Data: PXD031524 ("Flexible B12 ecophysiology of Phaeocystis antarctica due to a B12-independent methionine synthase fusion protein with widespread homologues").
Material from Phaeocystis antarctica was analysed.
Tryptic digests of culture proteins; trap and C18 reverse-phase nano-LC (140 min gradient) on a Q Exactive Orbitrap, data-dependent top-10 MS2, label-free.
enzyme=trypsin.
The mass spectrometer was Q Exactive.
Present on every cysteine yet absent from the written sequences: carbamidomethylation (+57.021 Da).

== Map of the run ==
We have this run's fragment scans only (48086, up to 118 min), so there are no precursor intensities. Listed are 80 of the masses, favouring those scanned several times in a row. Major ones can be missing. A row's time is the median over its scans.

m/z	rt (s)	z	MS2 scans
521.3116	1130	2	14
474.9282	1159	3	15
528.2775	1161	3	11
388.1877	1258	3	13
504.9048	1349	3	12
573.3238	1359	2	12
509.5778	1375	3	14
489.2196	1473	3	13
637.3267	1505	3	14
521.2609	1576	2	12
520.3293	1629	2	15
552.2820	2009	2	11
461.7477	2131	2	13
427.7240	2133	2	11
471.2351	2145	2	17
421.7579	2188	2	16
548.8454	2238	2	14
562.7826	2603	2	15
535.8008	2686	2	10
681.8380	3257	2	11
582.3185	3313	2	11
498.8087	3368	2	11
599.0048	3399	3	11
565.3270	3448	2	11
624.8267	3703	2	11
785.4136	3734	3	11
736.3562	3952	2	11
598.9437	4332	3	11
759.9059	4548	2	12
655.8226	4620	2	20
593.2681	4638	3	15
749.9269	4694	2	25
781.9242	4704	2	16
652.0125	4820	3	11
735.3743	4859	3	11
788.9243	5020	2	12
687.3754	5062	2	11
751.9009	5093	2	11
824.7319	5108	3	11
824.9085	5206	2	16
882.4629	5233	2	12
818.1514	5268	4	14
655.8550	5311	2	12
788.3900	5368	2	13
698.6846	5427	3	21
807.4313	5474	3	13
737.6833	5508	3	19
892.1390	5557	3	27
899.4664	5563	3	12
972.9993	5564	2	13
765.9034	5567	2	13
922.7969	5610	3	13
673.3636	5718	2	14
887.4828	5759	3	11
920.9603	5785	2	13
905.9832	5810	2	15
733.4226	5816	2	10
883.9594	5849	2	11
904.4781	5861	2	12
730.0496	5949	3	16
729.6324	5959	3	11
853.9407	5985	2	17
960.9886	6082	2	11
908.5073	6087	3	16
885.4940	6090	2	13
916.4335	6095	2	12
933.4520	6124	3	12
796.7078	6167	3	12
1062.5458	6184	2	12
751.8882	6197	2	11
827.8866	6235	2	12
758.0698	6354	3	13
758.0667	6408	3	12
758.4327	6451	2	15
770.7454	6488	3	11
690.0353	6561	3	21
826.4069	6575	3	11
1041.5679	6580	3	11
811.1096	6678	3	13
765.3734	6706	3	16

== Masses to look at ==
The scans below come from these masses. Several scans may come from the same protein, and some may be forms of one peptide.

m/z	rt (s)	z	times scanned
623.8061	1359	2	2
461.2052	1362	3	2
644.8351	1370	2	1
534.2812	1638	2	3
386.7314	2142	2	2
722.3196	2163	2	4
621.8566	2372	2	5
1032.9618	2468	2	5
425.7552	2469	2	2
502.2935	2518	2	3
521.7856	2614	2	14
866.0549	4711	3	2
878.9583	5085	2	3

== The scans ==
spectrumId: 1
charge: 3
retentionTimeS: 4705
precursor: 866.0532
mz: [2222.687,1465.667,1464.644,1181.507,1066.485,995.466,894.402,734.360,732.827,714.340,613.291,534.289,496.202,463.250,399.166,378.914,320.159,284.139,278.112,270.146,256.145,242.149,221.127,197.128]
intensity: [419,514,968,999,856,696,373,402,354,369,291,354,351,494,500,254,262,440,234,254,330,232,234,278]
Identified fragments: 463.250 y5 | 534.289 y6 +A | 734.360 y8 +EA | 894.402 y9 +C | 995.466 y10 +T | 1066.485 y11 +A | 1181.507 y12 +D | 1464.644 y14 +PW | 732.827 y14^2 | 613.291 b6 | 714.340 b7 +T | 496.202 b5-H2O | 256.145 int PW-CO | 270.146 int PTA | 284.139 int PW | 320.159 int TFA | 399.166 int PWD
Top candidate: EDPTAVTFAAEPWDATCEAAGTGTK (prob. 90%)
Protein: Uncharacterized protein (PANT1444_LOCUS18704, A0A7S0HZU4)

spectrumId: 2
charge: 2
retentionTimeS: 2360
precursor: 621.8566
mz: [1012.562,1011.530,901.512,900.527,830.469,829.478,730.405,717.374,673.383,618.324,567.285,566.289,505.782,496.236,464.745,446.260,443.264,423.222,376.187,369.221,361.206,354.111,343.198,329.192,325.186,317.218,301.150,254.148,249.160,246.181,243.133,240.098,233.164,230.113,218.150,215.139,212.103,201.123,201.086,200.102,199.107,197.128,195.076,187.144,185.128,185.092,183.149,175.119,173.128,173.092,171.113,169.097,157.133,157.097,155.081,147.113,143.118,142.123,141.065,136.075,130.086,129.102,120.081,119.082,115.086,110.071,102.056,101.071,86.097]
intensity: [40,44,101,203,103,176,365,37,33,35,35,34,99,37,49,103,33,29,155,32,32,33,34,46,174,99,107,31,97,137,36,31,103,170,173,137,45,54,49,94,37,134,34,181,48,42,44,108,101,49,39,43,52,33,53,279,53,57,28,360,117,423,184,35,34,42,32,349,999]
Identified fragments: 147.113 y1 +K | 218.150 y2 +A | 317.218 y3 +V | 446.260 y4 +E | 673.383 y6 +NL | 730.405 y7 +G | 829.478 y8 +V | 215.139 b2 +IT | 343.198 b3 +Q | 129.102 y1-H2O | 130.086 y1-NH3 | 201.123 y2-NH3 | 505.782 y10-H2O^2 | 197.128 b2-H2O | 325.186 b3-H2O | 187.144 a2 | 143.118 int AV-CO | 157.097 int VG | 171.113 int AV | 200.102 int QA | 212.103 int TQ-H2O | 230.113 int TQ | 243.133 int LE | 301.150 int TQA | 86.097 imm(L/I) | 101.071 imm(Q) | 102.056 imm(E)
Top candidate: ITQAVGNLEVAK (prob. 99%)
Protein: Band 7 domain-containing protein (PANT1444_LOCUS13006, A0A7S0HPH7)

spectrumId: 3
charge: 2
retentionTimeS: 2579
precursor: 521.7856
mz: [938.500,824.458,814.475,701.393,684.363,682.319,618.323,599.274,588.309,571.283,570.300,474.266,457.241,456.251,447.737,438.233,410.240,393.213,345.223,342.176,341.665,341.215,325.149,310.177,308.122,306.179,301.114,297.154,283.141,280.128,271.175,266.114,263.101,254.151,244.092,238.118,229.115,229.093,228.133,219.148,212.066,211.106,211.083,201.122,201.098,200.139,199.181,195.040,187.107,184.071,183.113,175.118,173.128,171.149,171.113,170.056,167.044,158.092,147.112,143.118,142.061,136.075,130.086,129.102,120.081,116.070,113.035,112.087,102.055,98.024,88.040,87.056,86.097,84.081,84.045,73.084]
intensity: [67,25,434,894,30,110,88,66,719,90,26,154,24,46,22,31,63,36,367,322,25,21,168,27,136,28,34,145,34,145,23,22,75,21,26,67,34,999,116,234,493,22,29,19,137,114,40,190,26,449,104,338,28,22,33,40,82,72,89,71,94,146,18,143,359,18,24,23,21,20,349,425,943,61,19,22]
Identified fragments: 175.118 y1 +R | 345.223 y3 +GI | 474.266 y4 +E | 588.309 y5 +N | 701.393 y6 +L | 814.475 y7 +L | 229.093 b2 +NN | 342.176 b3 +L | 158.092 y1-NH3 | 271.175 y2-NH3 | 456.251 y4-H2O | 457.241 y4-NH3 | 570.300 y5-H2O | 571.283 y5-NH3 | 684.363 y6-NH3 | 211.083 b2-H2O | 212.066 b2-NH3 | 325.149 b3-NH3 | 438.233 b4-NH3 | 87.056 a1 | 201.098 a2 | 143.118 int GI-CO | 171.113 int GI | 200.139 int NL-CO | 228.133 int NL | 244.092 int NE | 301.114 int NEG | 341.215 int NLL | 84.045 imm(E-H2O) | 86.097 imm(L/I) | 102.055 imm(E) | 112.087 imm(R-NH3)
Top candidate: NNLLNEGIR (prob. 99%)
Protein: Photosystem II D2 protein (psbD, G9FIC0)

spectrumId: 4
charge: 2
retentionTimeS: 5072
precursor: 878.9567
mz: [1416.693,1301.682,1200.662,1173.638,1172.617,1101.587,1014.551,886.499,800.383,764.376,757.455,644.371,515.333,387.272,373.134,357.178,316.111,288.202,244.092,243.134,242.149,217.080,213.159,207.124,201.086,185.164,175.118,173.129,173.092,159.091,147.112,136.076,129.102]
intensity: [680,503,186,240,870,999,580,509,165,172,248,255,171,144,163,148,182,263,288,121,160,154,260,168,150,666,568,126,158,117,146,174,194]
Identified fragments: 175.118 y1 +R | 288.202 y2 +L | 387.272 y3 +V | 515.333 y4 +Q | 644.371 y5 +E | 757.455 y6 +L | 886.499 y7 +E | 1014.551 y8 +Q | 1101.587 y9 +S | 1172.617 y10 +A | 1416.693 y12 +DE | 213.159 b2 +VL | 185.164 a2 | 173.092 int EA-CO | 201.086 int EA | 242.149 int LQ | 243.134 int EL | 244.092 int QD | 316.111 int DEA | 357.178 int LQD | 373.134 int QDE
Top candidate: VLQDEASQELEQVLR (prob. 99%)
Protein: Band 7 domain-containing protein (PANT1444_LOCUS13006, A0A7S0HPH7)

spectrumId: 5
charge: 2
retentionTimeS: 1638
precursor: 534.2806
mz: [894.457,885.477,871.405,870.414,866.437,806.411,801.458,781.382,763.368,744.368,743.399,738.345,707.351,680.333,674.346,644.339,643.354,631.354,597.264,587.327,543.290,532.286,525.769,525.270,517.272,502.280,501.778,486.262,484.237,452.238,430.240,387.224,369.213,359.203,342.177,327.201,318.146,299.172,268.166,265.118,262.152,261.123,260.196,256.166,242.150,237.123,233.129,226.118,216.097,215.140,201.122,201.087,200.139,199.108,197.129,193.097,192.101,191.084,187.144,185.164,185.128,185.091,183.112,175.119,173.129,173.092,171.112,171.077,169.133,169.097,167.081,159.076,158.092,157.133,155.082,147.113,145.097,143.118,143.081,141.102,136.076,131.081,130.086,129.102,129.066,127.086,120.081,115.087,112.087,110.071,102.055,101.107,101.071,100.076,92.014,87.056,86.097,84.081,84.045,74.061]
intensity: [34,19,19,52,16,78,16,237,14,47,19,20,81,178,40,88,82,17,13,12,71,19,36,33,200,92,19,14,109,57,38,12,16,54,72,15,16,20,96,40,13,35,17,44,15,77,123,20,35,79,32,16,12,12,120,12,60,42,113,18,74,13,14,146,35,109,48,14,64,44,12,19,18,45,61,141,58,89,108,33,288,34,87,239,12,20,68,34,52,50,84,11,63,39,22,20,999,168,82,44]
Identified fragments: 175.119 y1 +R | 262.152 y2 +S | 359.203 y3 +P | 430.240 y4 +A | 517.272 y5 +S | 680.333 y6 +Y | 781.382 y7 +T | 173.092 b2 +AT | 387.224 b4 +IT | 158.092 y1-NH3 | 342.177 y3-NH3 | 763.368 y7-H2O | 155.082 b2-H2O | 268.166 b3-H2O | 369.213 b4-H2O | 145.097 a2 | 525.270 parent-NH3^2 | 131.081 int SA-CO | 141.102 int AP-CO | 159.076 int SA | 167.081 int PS-H2O | 169.097 int AP | 185.091 int PS | 187.144 int TI-CO | 197.129 int TI-H2O | 215.140 int TI | 237.123 int TY-CO | 265.118 int TY | 74.061 imm(T) | 86.097 imm(L/I) | 112.087 imm(R-NH3) | 136.076 imm(Y) | 525.769 parent-NH3^2 13C
Top candidate: ATITYSAPSR as its M+1 isotope (prob. 99%)
Protein: Band 7 domain-containing protein (PANT1444_LOCUS13006, A0A7S0HPH7)

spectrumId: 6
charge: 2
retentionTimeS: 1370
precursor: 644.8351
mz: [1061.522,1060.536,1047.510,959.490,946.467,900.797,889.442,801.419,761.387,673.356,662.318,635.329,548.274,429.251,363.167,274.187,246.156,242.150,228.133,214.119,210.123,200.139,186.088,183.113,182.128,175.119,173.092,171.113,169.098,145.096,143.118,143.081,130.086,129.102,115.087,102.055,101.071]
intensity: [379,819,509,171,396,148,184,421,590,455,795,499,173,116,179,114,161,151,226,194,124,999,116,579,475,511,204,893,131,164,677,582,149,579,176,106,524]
Identified fragments: 175.119 y1 +R | 246.156 y2 +A | 548.274 y5 +TSN | 662.318 y6 +N | 761.387 y7 +V | 889.442 y8 +Q | 946.467 y9 +G | 1047.510 y10 +T | 171.113 b2 +GL | 242.150 b3 +A | 143.118 a2 | 101.071 imm(Q)
Top candidate: GLATGQVNTSNAR (prob. 99%)
Protein: SLC41A/MgtE integral membrane domain-containing protein (PANT1444_LOCUS12293, A0A7S0HRR1)

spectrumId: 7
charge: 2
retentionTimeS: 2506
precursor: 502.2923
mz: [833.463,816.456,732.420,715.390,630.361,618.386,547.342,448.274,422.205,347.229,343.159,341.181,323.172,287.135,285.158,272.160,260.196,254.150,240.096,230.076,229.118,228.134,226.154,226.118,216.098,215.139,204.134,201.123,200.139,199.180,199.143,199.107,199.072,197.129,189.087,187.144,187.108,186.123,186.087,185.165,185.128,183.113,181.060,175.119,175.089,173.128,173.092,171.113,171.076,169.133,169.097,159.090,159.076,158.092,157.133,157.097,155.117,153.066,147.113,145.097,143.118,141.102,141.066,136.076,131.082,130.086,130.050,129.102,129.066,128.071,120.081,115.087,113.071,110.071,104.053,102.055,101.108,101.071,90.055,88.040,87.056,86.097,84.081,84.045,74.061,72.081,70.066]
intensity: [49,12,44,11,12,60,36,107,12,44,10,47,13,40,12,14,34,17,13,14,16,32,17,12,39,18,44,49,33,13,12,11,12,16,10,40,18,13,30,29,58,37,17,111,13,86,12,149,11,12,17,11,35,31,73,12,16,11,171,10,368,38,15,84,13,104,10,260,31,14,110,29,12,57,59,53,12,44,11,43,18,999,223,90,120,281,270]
Identified fragments: 147.113 y1 +K | 260.196 y2 +I | 347.229 y3 +S | 448.274 y4 +T | 547.342 y5 +V | 618.386 y6 +A | 732.420 y7 +N | 833.463 y8 +T | 171.113 b2 +GL | 272.160 b3 +T | 129.102 y1-H2O | 130.086 y1-NH3 | 715.390 y7-NH3 | 816.456 y8-NH3 | 254.150 b3-H2O | 143.118 a2 | 158.092 int NA-CO | 171.076 int TS-H2O | 173.128 int VT-CO | 183.113 int VT-H2O | 186.087 int NA | 187.144 int LT-CO | 189.087 int TS | 197.129 int LT-H2O | 201.123 int VT | 215.139 int LT | 216.098 int TN | 285.158 int NAV | 287.135 int TNA | 72.081 imm(V) | 74.061 imm(T) | 84.081 imm(K-NH3) | 86.097 imm(L/I) | 87.056 imm(N) | 101.108 imm(K)
Top candidate: GLTNAVTSIK (prob. 99%)
Protein: DUF393 domain-containing protein (PANT1444_LOCUS6105, A0A7S0EAD7)

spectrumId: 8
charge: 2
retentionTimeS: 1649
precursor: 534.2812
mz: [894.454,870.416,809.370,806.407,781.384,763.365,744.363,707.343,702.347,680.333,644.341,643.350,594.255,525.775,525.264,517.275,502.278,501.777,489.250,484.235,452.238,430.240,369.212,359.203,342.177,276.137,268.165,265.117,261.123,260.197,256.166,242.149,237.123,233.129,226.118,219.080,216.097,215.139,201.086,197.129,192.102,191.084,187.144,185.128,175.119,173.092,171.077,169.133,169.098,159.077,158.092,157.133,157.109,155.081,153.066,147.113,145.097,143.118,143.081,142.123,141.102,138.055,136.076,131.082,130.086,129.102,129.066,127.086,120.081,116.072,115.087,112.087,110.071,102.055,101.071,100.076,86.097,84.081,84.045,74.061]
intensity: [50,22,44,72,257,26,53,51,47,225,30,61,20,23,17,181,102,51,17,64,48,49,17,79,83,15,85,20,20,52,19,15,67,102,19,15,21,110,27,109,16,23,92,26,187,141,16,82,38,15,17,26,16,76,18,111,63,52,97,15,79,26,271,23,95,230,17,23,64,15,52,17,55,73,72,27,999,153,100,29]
Identified fragments: 175.119 y1 +R | 359.203 y3 +PS | 430.240 y4 +A | 517.275 y5 +S | 680.333 y6 +Y | 781.384 y7 +T | 894.454 y8 +I | 173.092 b2 +AT | 157.109 y1-H2O | 158.092 y1-NH3 | 342.177 y3-NH3 | 763.365 y7-H2O | 489.250 y9-H2O^2 | 155.081 b2-H2O | 268.165 b3-H2O | 369.212 b4-H2O | 145.097 a2 | 525.264 parent-NH3^2 | 131.082 int SA-CO | 141.102 int AP-CO | 159.077 int SA | 169.098 int AP | 187.144 int TI-CO | 197.129 int TI-H2O | 215.139 int TI | 237.123 int TY-CO | 265.117 int TY | 74.061 imm(T) | 86.097 imm(L/I) | 112.087 imm(R-NH3) | 136.076 imm(Y)
Top candidate: ATITYSAPSR as its M+1 isotope (prob. 99%)
Protein: Band 7 domain-containing protein (PANT1444_LOCUS13006, A0A7S0HPH7)

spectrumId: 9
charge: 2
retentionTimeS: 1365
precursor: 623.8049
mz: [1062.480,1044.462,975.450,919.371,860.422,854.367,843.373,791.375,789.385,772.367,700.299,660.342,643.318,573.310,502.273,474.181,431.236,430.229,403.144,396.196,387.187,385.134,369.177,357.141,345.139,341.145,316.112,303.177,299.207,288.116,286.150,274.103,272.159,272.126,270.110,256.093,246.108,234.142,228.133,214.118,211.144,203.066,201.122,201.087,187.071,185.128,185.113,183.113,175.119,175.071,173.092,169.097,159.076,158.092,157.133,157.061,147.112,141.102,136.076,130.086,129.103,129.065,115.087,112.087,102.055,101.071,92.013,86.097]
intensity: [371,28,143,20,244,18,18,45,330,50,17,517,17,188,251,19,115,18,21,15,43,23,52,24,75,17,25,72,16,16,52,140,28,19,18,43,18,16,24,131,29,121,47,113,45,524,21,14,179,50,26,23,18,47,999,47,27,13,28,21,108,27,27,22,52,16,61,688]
Identified fragments: 175.119 y1 +R | 303.177 y2 +Q | 431.236 y3 +Q | 502.273 y4 +A | 573.310 y5 +A | 660.342 y6 +S | 789.385 y7 +E | 860.422 y8 +A | 975.450 y9 +D | 1062.480 y10 +S | 185.128 b2 +AL | 272.159 b3 +S | 387.187 b4 +D | 158.092 y1-NH3 | 286.150 y2-NH3 | 643.318 y6-NH3 | 1044.462 y10-H2O | 369.177 b4-H2O | 157.133 a2 | 159.076 int SA | 173.092 int AE-CO | 175.071 int SD-CO | 183.113 int LS-H2O | 187.071 int DA | 201.087 int AE | 201.122 int LS | 203.066 int SD | 256.093 int SDA-H2O | 270.110 int AES-H2O | 274.103 int SDA | 288.116 int AES | 316.112 int DAE | 403.144 int SDAE | 86.097 imm(L/I) | 101.071 imm(Q) | 102.055 imm(E) | 112.087 imm(R-NH3)
Top candidate: ALSDAESAAQQR (prob. 99%)
Protein: Uncharacterized protein (PANT1444_LOCUS1654, A0A7S0DYN5)

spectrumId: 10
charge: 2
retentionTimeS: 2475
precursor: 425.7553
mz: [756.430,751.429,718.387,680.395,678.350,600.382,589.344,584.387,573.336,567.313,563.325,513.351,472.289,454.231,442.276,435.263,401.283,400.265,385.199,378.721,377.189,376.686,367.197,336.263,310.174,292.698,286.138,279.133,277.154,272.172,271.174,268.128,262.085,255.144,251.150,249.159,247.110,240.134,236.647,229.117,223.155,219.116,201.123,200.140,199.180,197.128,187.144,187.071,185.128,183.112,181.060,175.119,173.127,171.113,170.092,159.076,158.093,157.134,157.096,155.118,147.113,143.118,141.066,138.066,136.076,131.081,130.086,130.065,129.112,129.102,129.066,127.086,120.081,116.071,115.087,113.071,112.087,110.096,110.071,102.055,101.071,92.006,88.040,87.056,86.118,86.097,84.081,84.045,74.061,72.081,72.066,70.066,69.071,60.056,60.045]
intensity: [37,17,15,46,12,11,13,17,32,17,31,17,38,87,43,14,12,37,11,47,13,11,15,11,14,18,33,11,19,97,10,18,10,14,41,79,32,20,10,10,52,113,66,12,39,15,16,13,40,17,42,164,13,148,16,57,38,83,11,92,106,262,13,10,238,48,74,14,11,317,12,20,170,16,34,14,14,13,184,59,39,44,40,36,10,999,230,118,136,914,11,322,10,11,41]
Identified fragments: 147.113 y1 +K | 310.174 y2 +Y | 367.197 y3 +G | 454.231 y4 +S | 567.313 y5 +I | 680.395 y6 +L | 751.429 y7 +A | 171.113 b2 +VA | 129.102 y1-H2O | 130.086 y1-NH3 | 143.118 a2 | 157.134 int AL-CO | 173.127 int IS-CO | 183.112 int IS-H2O | 185.128 int AL | 201.123 int IS | 60.045 imm(S) | 72.081 imm(V) | 84.081 imm(K-NH3) | 86.097 imm(L/I) | 136.076 imm(Y)
Top candidate: VALISGYK (prob. 99%)
Protein: 14-3-3 domain-containing protein (PANT1444_LOCUS8583, A0A7S0HJF3)

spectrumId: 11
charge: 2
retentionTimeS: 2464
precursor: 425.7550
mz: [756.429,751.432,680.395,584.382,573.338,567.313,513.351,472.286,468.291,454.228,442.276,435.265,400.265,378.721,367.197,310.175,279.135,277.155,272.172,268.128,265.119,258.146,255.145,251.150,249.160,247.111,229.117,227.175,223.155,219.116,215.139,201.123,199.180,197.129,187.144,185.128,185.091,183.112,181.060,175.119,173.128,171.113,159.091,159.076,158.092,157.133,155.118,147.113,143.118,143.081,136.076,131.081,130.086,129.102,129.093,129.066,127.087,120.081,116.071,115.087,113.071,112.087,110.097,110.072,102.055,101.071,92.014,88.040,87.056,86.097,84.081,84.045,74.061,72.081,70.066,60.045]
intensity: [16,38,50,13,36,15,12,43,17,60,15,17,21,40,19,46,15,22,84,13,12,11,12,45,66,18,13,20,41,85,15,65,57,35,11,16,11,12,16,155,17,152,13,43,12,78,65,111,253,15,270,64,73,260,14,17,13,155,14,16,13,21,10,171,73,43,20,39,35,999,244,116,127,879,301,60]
Same precursor as scan 10 and at about the same time. Shared peaks include scan 10's b2, y1, y2, y3, y4, y5, y6 and y7.
Identified fragments: 147.113 y1 +K | 310.175 y2 +Y | 367.197 y3 +G | 454.228 y4 +S | 567.313 y5 +I | 680.395 y6 +L | 751.432 y7 +A | 171.113 b2 +VA | 129.102 y1-H2O | 130.086 y1-NH3 | 143.118 a2 | 157.133 int AL-CO | 173.128 int IS-CO | 183.112 int IS-H2O | 185.128 int AL | 199.180 int LI-CO | 201.123 int IS | 227.175 int LI | 258.146 int ISG | 60.045 imm(S) | 72.081 imm(V) | 84.081 imm(K-NH3) | 86.097 imm(L/I) | 136.076 imm(Y)
Top candidate: VALISGYK (prob. 99%)
Protein: 14-3-3 domain-containing protein (PANT1444_LOCUS8583, A0A7S0HJF3)

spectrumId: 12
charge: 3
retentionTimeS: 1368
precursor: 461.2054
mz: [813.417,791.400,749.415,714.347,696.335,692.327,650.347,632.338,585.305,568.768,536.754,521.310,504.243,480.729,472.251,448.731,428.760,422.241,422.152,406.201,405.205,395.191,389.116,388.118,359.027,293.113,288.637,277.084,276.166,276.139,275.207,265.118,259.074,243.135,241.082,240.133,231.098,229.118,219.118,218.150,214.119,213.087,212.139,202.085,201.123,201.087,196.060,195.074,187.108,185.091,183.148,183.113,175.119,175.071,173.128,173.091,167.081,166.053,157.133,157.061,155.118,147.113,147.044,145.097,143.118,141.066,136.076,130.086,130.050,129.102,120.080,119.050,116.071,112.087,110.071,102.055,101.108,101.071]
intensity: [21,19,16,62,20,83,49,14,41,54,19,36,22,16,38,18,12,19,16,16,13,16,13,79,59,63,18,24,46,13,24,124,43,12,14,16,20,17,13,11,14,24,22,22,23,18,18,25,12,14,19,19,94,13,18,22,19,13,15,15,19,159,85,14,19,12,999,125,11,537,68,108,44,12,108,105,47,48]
Identified fragments: 147.113 y1 +K | 275.207 y2 +K | 422.241 y3 +M(ox) | 585.305 y4 +Y | 714.347 y5 +E | 813.417 y6 +V | 480.729 y7^2 +M(ox) | 293.113 b2 +YE | 422.152 b3 +E | 129.102 y1-H2O | 130.086 y1-NH3 | 521.310 y4-CH4SO | 650.347 y5-CH4SO | 696.335 y5-H2O | 749.415 y6-CH4SO | 448.731 y7-CH4SO^2 | 265.118 a2 | 201.123 int VE-CO | 229.118 int VE | 259.074 int EM(ox)-H2O | 276.139 int M(ox)K | 277.084 int EM(ox) | 101.108 imm(K) | 102.055 imm(E) | 136.076 imm(Y)
Top candidate: YEEM(ox)VEYM(ox)KK (prob. 99%)
Protein: 14-3-3 domain-containing protein (PANT1444_LOCUS8583, A0A7S0HJF3)

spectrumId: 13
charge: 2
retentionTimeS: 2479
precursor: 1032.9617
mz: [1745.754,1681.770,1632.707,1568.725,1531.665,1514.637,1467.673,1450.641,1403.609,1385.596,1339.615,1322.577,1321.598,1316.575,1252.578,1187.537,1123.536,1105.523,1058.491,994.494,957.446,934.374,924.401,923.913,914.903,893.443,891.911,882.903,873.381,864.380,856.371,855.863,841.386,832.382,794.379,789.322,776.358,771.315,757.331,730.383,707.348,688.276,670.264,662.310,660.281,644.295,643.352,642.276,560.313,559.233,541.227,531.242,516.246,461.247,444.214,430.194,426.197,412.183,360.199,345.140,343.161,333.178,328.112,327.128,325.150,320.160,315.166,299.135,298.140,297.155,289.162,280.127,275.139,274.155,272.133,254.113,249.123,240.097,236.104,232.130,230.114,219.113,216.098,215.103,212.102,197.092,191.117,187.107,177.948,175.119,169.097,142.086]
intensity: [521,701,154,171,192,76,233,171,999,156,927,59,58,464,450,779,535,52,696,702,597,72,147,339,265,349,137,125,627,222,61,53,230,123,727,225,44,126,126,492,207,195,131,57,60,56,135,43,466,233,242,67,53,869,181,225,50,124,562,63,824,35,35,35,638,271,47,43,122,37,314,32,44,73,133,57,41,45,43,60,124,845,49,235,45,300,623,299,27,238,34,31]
Identified fragments: 175.119 y1 +R | 289.162 y2 +N | 360.199 y3 +A | 461.247 y4 +T | 560.313 y5 +V | 707.348 y6 +M(ox) | 794.379 y7 +S | 957.446 y8 +Y | 1058.491 y9 +T | 1187.537 y10 +E | 1316.575 y11 +E | 1403.609 y12 +S | 1531.665 y13 +Q | 1632.707 y14 +T | 1745.754 y15 +P(ox) | 873.381 y15^2 | 923.913 y16^2 +T | 219.113 b2 +AF | 320.160 b3 +T | 662.310 b6 +P(ox)TQ | 272.133 y2-NH3 | 444.214 y4-NH3 | 643.352 y6-CH4SO | 730.383 y7-CH4SO | 893.443 y8-CH4SO | 994.494 y9-CH4SO | 1123.536 y10-CH4SO | 1252.578 y11-CH4SO | 1339.615 y12-CH4SO | 1385.596 y12-H2O | 1467.673 y13-CH4SO | 1514.637 y13-NH3 | 757.331 y13-H2O^2 | 1568.725 y14-CH4SO | 1681.770 y15-CH4SO | 841.386 y15-CH4SO^2 | 864.380 y15-H2O^2 | 891.911 y16-CH4SO^2 | 914.903 y16-H2O^2 | 516.246 b5-H2O | 644.295 b6-H2O | 191.117 a2 | 187.107 int TP(ox)-CO | 197.092 int TP(ox)-H2O | 212.102 int TQ-H2O | 215.103 int TP(ox) | 216.098 int QS | 230.114 int TQ | 249.123 int FT | 325.150 int P(ox)TQ-H2O | 327.128 int QSE-H2O | 343.161 int P(ox)TQ | 345.140 int QSE | 430.194 int P(ox)TQS | 559.233 int P(ox)TQSE | 688.276 int P(ox)TQSEE
Top candidate: AFTP(ox)TQSEETYSM(ox)VTANR (prob. 90%)
Protein: Photosystem II D2 protein (psbD, G9FIC0)

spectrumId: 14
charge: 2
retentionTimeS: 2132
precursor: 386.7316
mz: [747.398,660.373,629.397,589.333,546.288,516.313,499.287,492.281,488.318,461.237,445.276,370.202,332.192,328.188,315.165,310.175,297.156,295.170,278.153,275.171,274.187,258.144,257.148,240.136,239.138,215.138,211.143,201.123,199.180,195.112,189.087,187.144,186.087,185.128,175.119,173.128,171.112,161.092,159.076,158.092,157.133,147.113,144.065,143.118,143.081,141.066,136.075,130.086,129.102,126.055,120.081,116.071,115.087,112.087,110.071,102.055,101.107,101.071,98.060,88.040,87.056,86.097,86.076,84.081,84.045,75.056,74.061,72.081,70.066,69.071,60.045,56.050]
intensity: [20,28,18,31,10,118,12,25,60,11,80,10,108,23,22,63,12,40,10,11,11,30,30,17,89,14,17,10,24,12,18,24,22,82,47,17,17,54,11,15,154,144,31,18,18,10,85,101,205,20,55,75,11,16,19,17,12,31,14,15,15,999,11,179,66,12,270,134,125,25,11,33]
Identified fragments: 147.113 y1 +K | 275.171 y2 +Q | 332.192 y3 +G | 445.276 y4 +I | 516.313 y5 +A | 629.397 y6 +I | 144.065 b1 +(ac)-T | 257.148 b2 +I | 328.188 b3 +A | 129.102 y1-H2O | 130.086 y1-NH3 | 258.144 y2-NH3 | 315.165 y3-NH3 | 499.287 y5-NH3 | 239.138 b2-H2O | 310.175 b3-H2O | 116.071 a1 | 143.118 int IG-CO | 157.133 int IA-CO | 158.092 int GQ-CO | 171.112 int IG | 185.128 int IA | 186.087 int GQ | 74.061 imm(T) | 84.045 imm(Q-NH3) | 84.081 imm(K-NH3) | 86.097 imm(L/I) | 101.071 imm(Q) | 101.107 imm(K)
Top candidate: (ac)-TIAIGQK (prob. 99%)
Protein: Photosystem II D2 protein (psbD, G9FIC0)

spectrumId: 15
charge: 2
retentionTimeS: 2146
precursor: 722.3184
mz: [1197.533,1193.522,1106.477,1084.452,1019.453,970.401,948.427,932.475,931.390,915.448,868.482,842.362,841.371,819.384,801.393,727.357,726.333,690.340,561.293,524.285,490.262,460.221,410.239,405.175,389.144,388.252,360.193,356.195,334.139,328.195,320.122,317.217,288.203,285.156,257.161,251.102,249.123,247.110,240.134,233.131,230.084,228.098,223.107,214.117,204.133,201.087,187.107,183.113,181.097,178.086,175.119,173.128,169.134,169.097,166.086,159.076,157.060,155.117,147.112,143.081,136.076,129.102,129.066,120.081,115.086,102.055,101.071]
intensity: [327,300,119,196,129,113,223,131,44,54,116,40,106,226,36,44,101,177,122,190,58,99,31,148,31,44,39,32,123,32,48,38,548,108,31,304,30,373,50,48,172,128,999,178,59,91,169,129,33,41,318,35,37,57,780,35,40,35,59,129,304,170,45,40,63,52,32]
Identified fragments: 175.119 y1 +R | 288.203 y2 +L | 490.262 y4 +SD | 561.293 y5 +A | 690.340 y6 +E | 819.384 y7 +E | 948.427 y8 +E | 1019.453 y9 +A | 1193.522 y11 +SS | 251.102 b2 +SY | 320.122 b3-H2O | 223.107 a2 | 159.076 int SA | 201.087 int AE | 102.055 imm(E) | 136.076 imm(Y)
Top candidate: SYSSAEEEASDLR (prob. 99%)
Protein: Uncharacterized protein (PANT1444_LOCUS1654, A0A7S0DYN5)

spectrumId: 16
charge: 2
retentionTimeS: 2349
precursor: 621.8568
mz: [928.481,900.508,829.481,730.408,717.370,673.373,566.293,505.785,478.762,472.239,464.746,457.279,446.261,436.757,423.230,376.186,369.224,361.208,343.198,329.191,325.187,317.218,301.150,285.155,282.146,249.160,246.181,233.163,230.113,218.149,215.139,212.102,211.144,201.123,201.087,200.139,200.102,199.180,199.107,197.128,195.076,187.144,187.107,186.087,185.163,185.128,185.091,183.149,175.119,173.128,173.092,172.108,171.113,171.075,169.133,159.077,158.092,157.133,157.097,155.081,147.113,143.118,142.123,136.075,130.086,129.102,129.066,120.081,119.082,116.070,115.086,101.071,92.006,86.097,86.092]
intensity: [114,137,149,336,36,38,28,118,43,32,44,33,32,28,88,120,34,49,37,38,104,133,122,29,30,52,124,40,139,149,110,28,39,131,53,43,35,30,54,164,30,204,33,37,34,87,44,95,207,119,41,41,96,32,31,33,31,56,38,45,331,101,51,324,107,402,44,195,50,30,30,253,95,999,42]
The same precursor as scan 2 and at about the same time. Shared peaks include that scan's b2, b3, y1, y2, y3, y4, y7 and y8.
Identified fragments: 147.113 y1 +K | 218.149 y2 +A | 317.218 y3 +V | 446.261 y4 +E | 730.408 y7 +GNL | 829.481 y8 +V | 900.508 y9 +A | 215.139 b2 +IT | 343.198 b3 +Q | 129.102 y1-H2O | 130.086 y1-NH3 | 200.139 y2-H2O | 201.123 y2-NH3 | 505.785 y10-H2O^2 | 197.128 b2-H2O | 325.187 b3-H2O | 187.144 a2 | 143.118 int AV-CO | 157.097 int VG | 171.113 int AV | 172.108 int QA-CO | 200.102 int QA | 212.102 int TQ-H2O | 230.113 int TQ | 285.155 int GNL | 301.150 int TQA | 86.097 imm(L/I) | 101.071 imm(Q)
Top candidate: ITQAVGNLEVAK (prob. 99%)
Protein: Band 7 domain-containing protein (PANT1444_LOCUS13006, A0A7S0HPH7)

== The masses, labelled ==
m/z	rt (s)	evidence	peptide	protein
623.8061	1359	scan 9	ALSDAESAAQQR	Uncharacterized protein (A0A7S0DYN5)
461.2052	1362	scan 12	YEEM(ox)VEYM(ox)KK	14-3-3 domain-containing protein (A0A7S0HJF3)
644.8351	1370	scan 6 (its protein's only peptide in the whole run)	GLATGQVNTSNAR	SLC41A/MgtE integral membrane domain-containing protein (A0A7S0HRR1) (rests on one peptide)
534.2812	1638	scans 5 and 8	ATITYSAPSR as its M+1 isotope	Band 7 domain-containing protein (A0A7S0HPH7)
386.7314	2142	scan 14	(ac)-TIAIGQK	psbD
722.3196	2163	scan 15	SYSSAEEEASDLR	Uncharacterized protein (A0A7S0DYN5)
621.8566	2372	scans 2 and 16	ITQAVGNLEVAK	Band 7 domain-containing protein (A0A7S0HPH7)
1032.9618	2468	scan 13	AFTP(ox)TQSEETYSM(ox)VTANR	psbD
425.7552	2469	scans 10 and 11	VALISGYK	14-3-3 domain-containing protein (A0A7S0HJF3)
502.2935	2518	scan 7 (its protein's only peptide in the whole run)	GLTNAVTSIK	DUF393 domain-containing protein (A0A7S0EAD7) (rests on one peptide)
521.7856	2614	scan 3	NNLLNEGIR	psbD
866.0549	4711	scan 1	EDPTAVTFAAEPWDATCEAAGTGTK	Uncharacterized protein (A0A7S0HZU4)
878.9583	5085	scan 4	VLQDEASQELEQVLR	Band 7 domain-containing protein (A0A7S0HPH7)

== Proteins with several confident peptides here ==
- Scans 2, 4, 5, 8 and 16: 3 peptides of Band 7 domain-containing protein (PANT1444_LOCUS13006, A0A7S0HPH7). These scans cover residues 93-102, 232-246 and 292-303 of its 416 residues.
- Scans 3, 13 and 14: 3 peptides of Photosystem II D2 protein (psbD, G9FIC0). These scans cover residues 2-8, 233-250 and 317-325 of its 351 residues.
- Scans 9 and 15: 2 peptides of Uncharacterized protein (PANT1444_LOCUS1654, A0A7S0DYN5). These scans cover residues 67-79 and 305-316 of its 344 residues.
- Scans 10, 11 and 12: 2 peptides of 14-3-3 domain-containing protein (PANT1444_LOCUS8583, A0A7S0HJF3). These scans cover residues 16-25 and 76-83 of its 234 residues.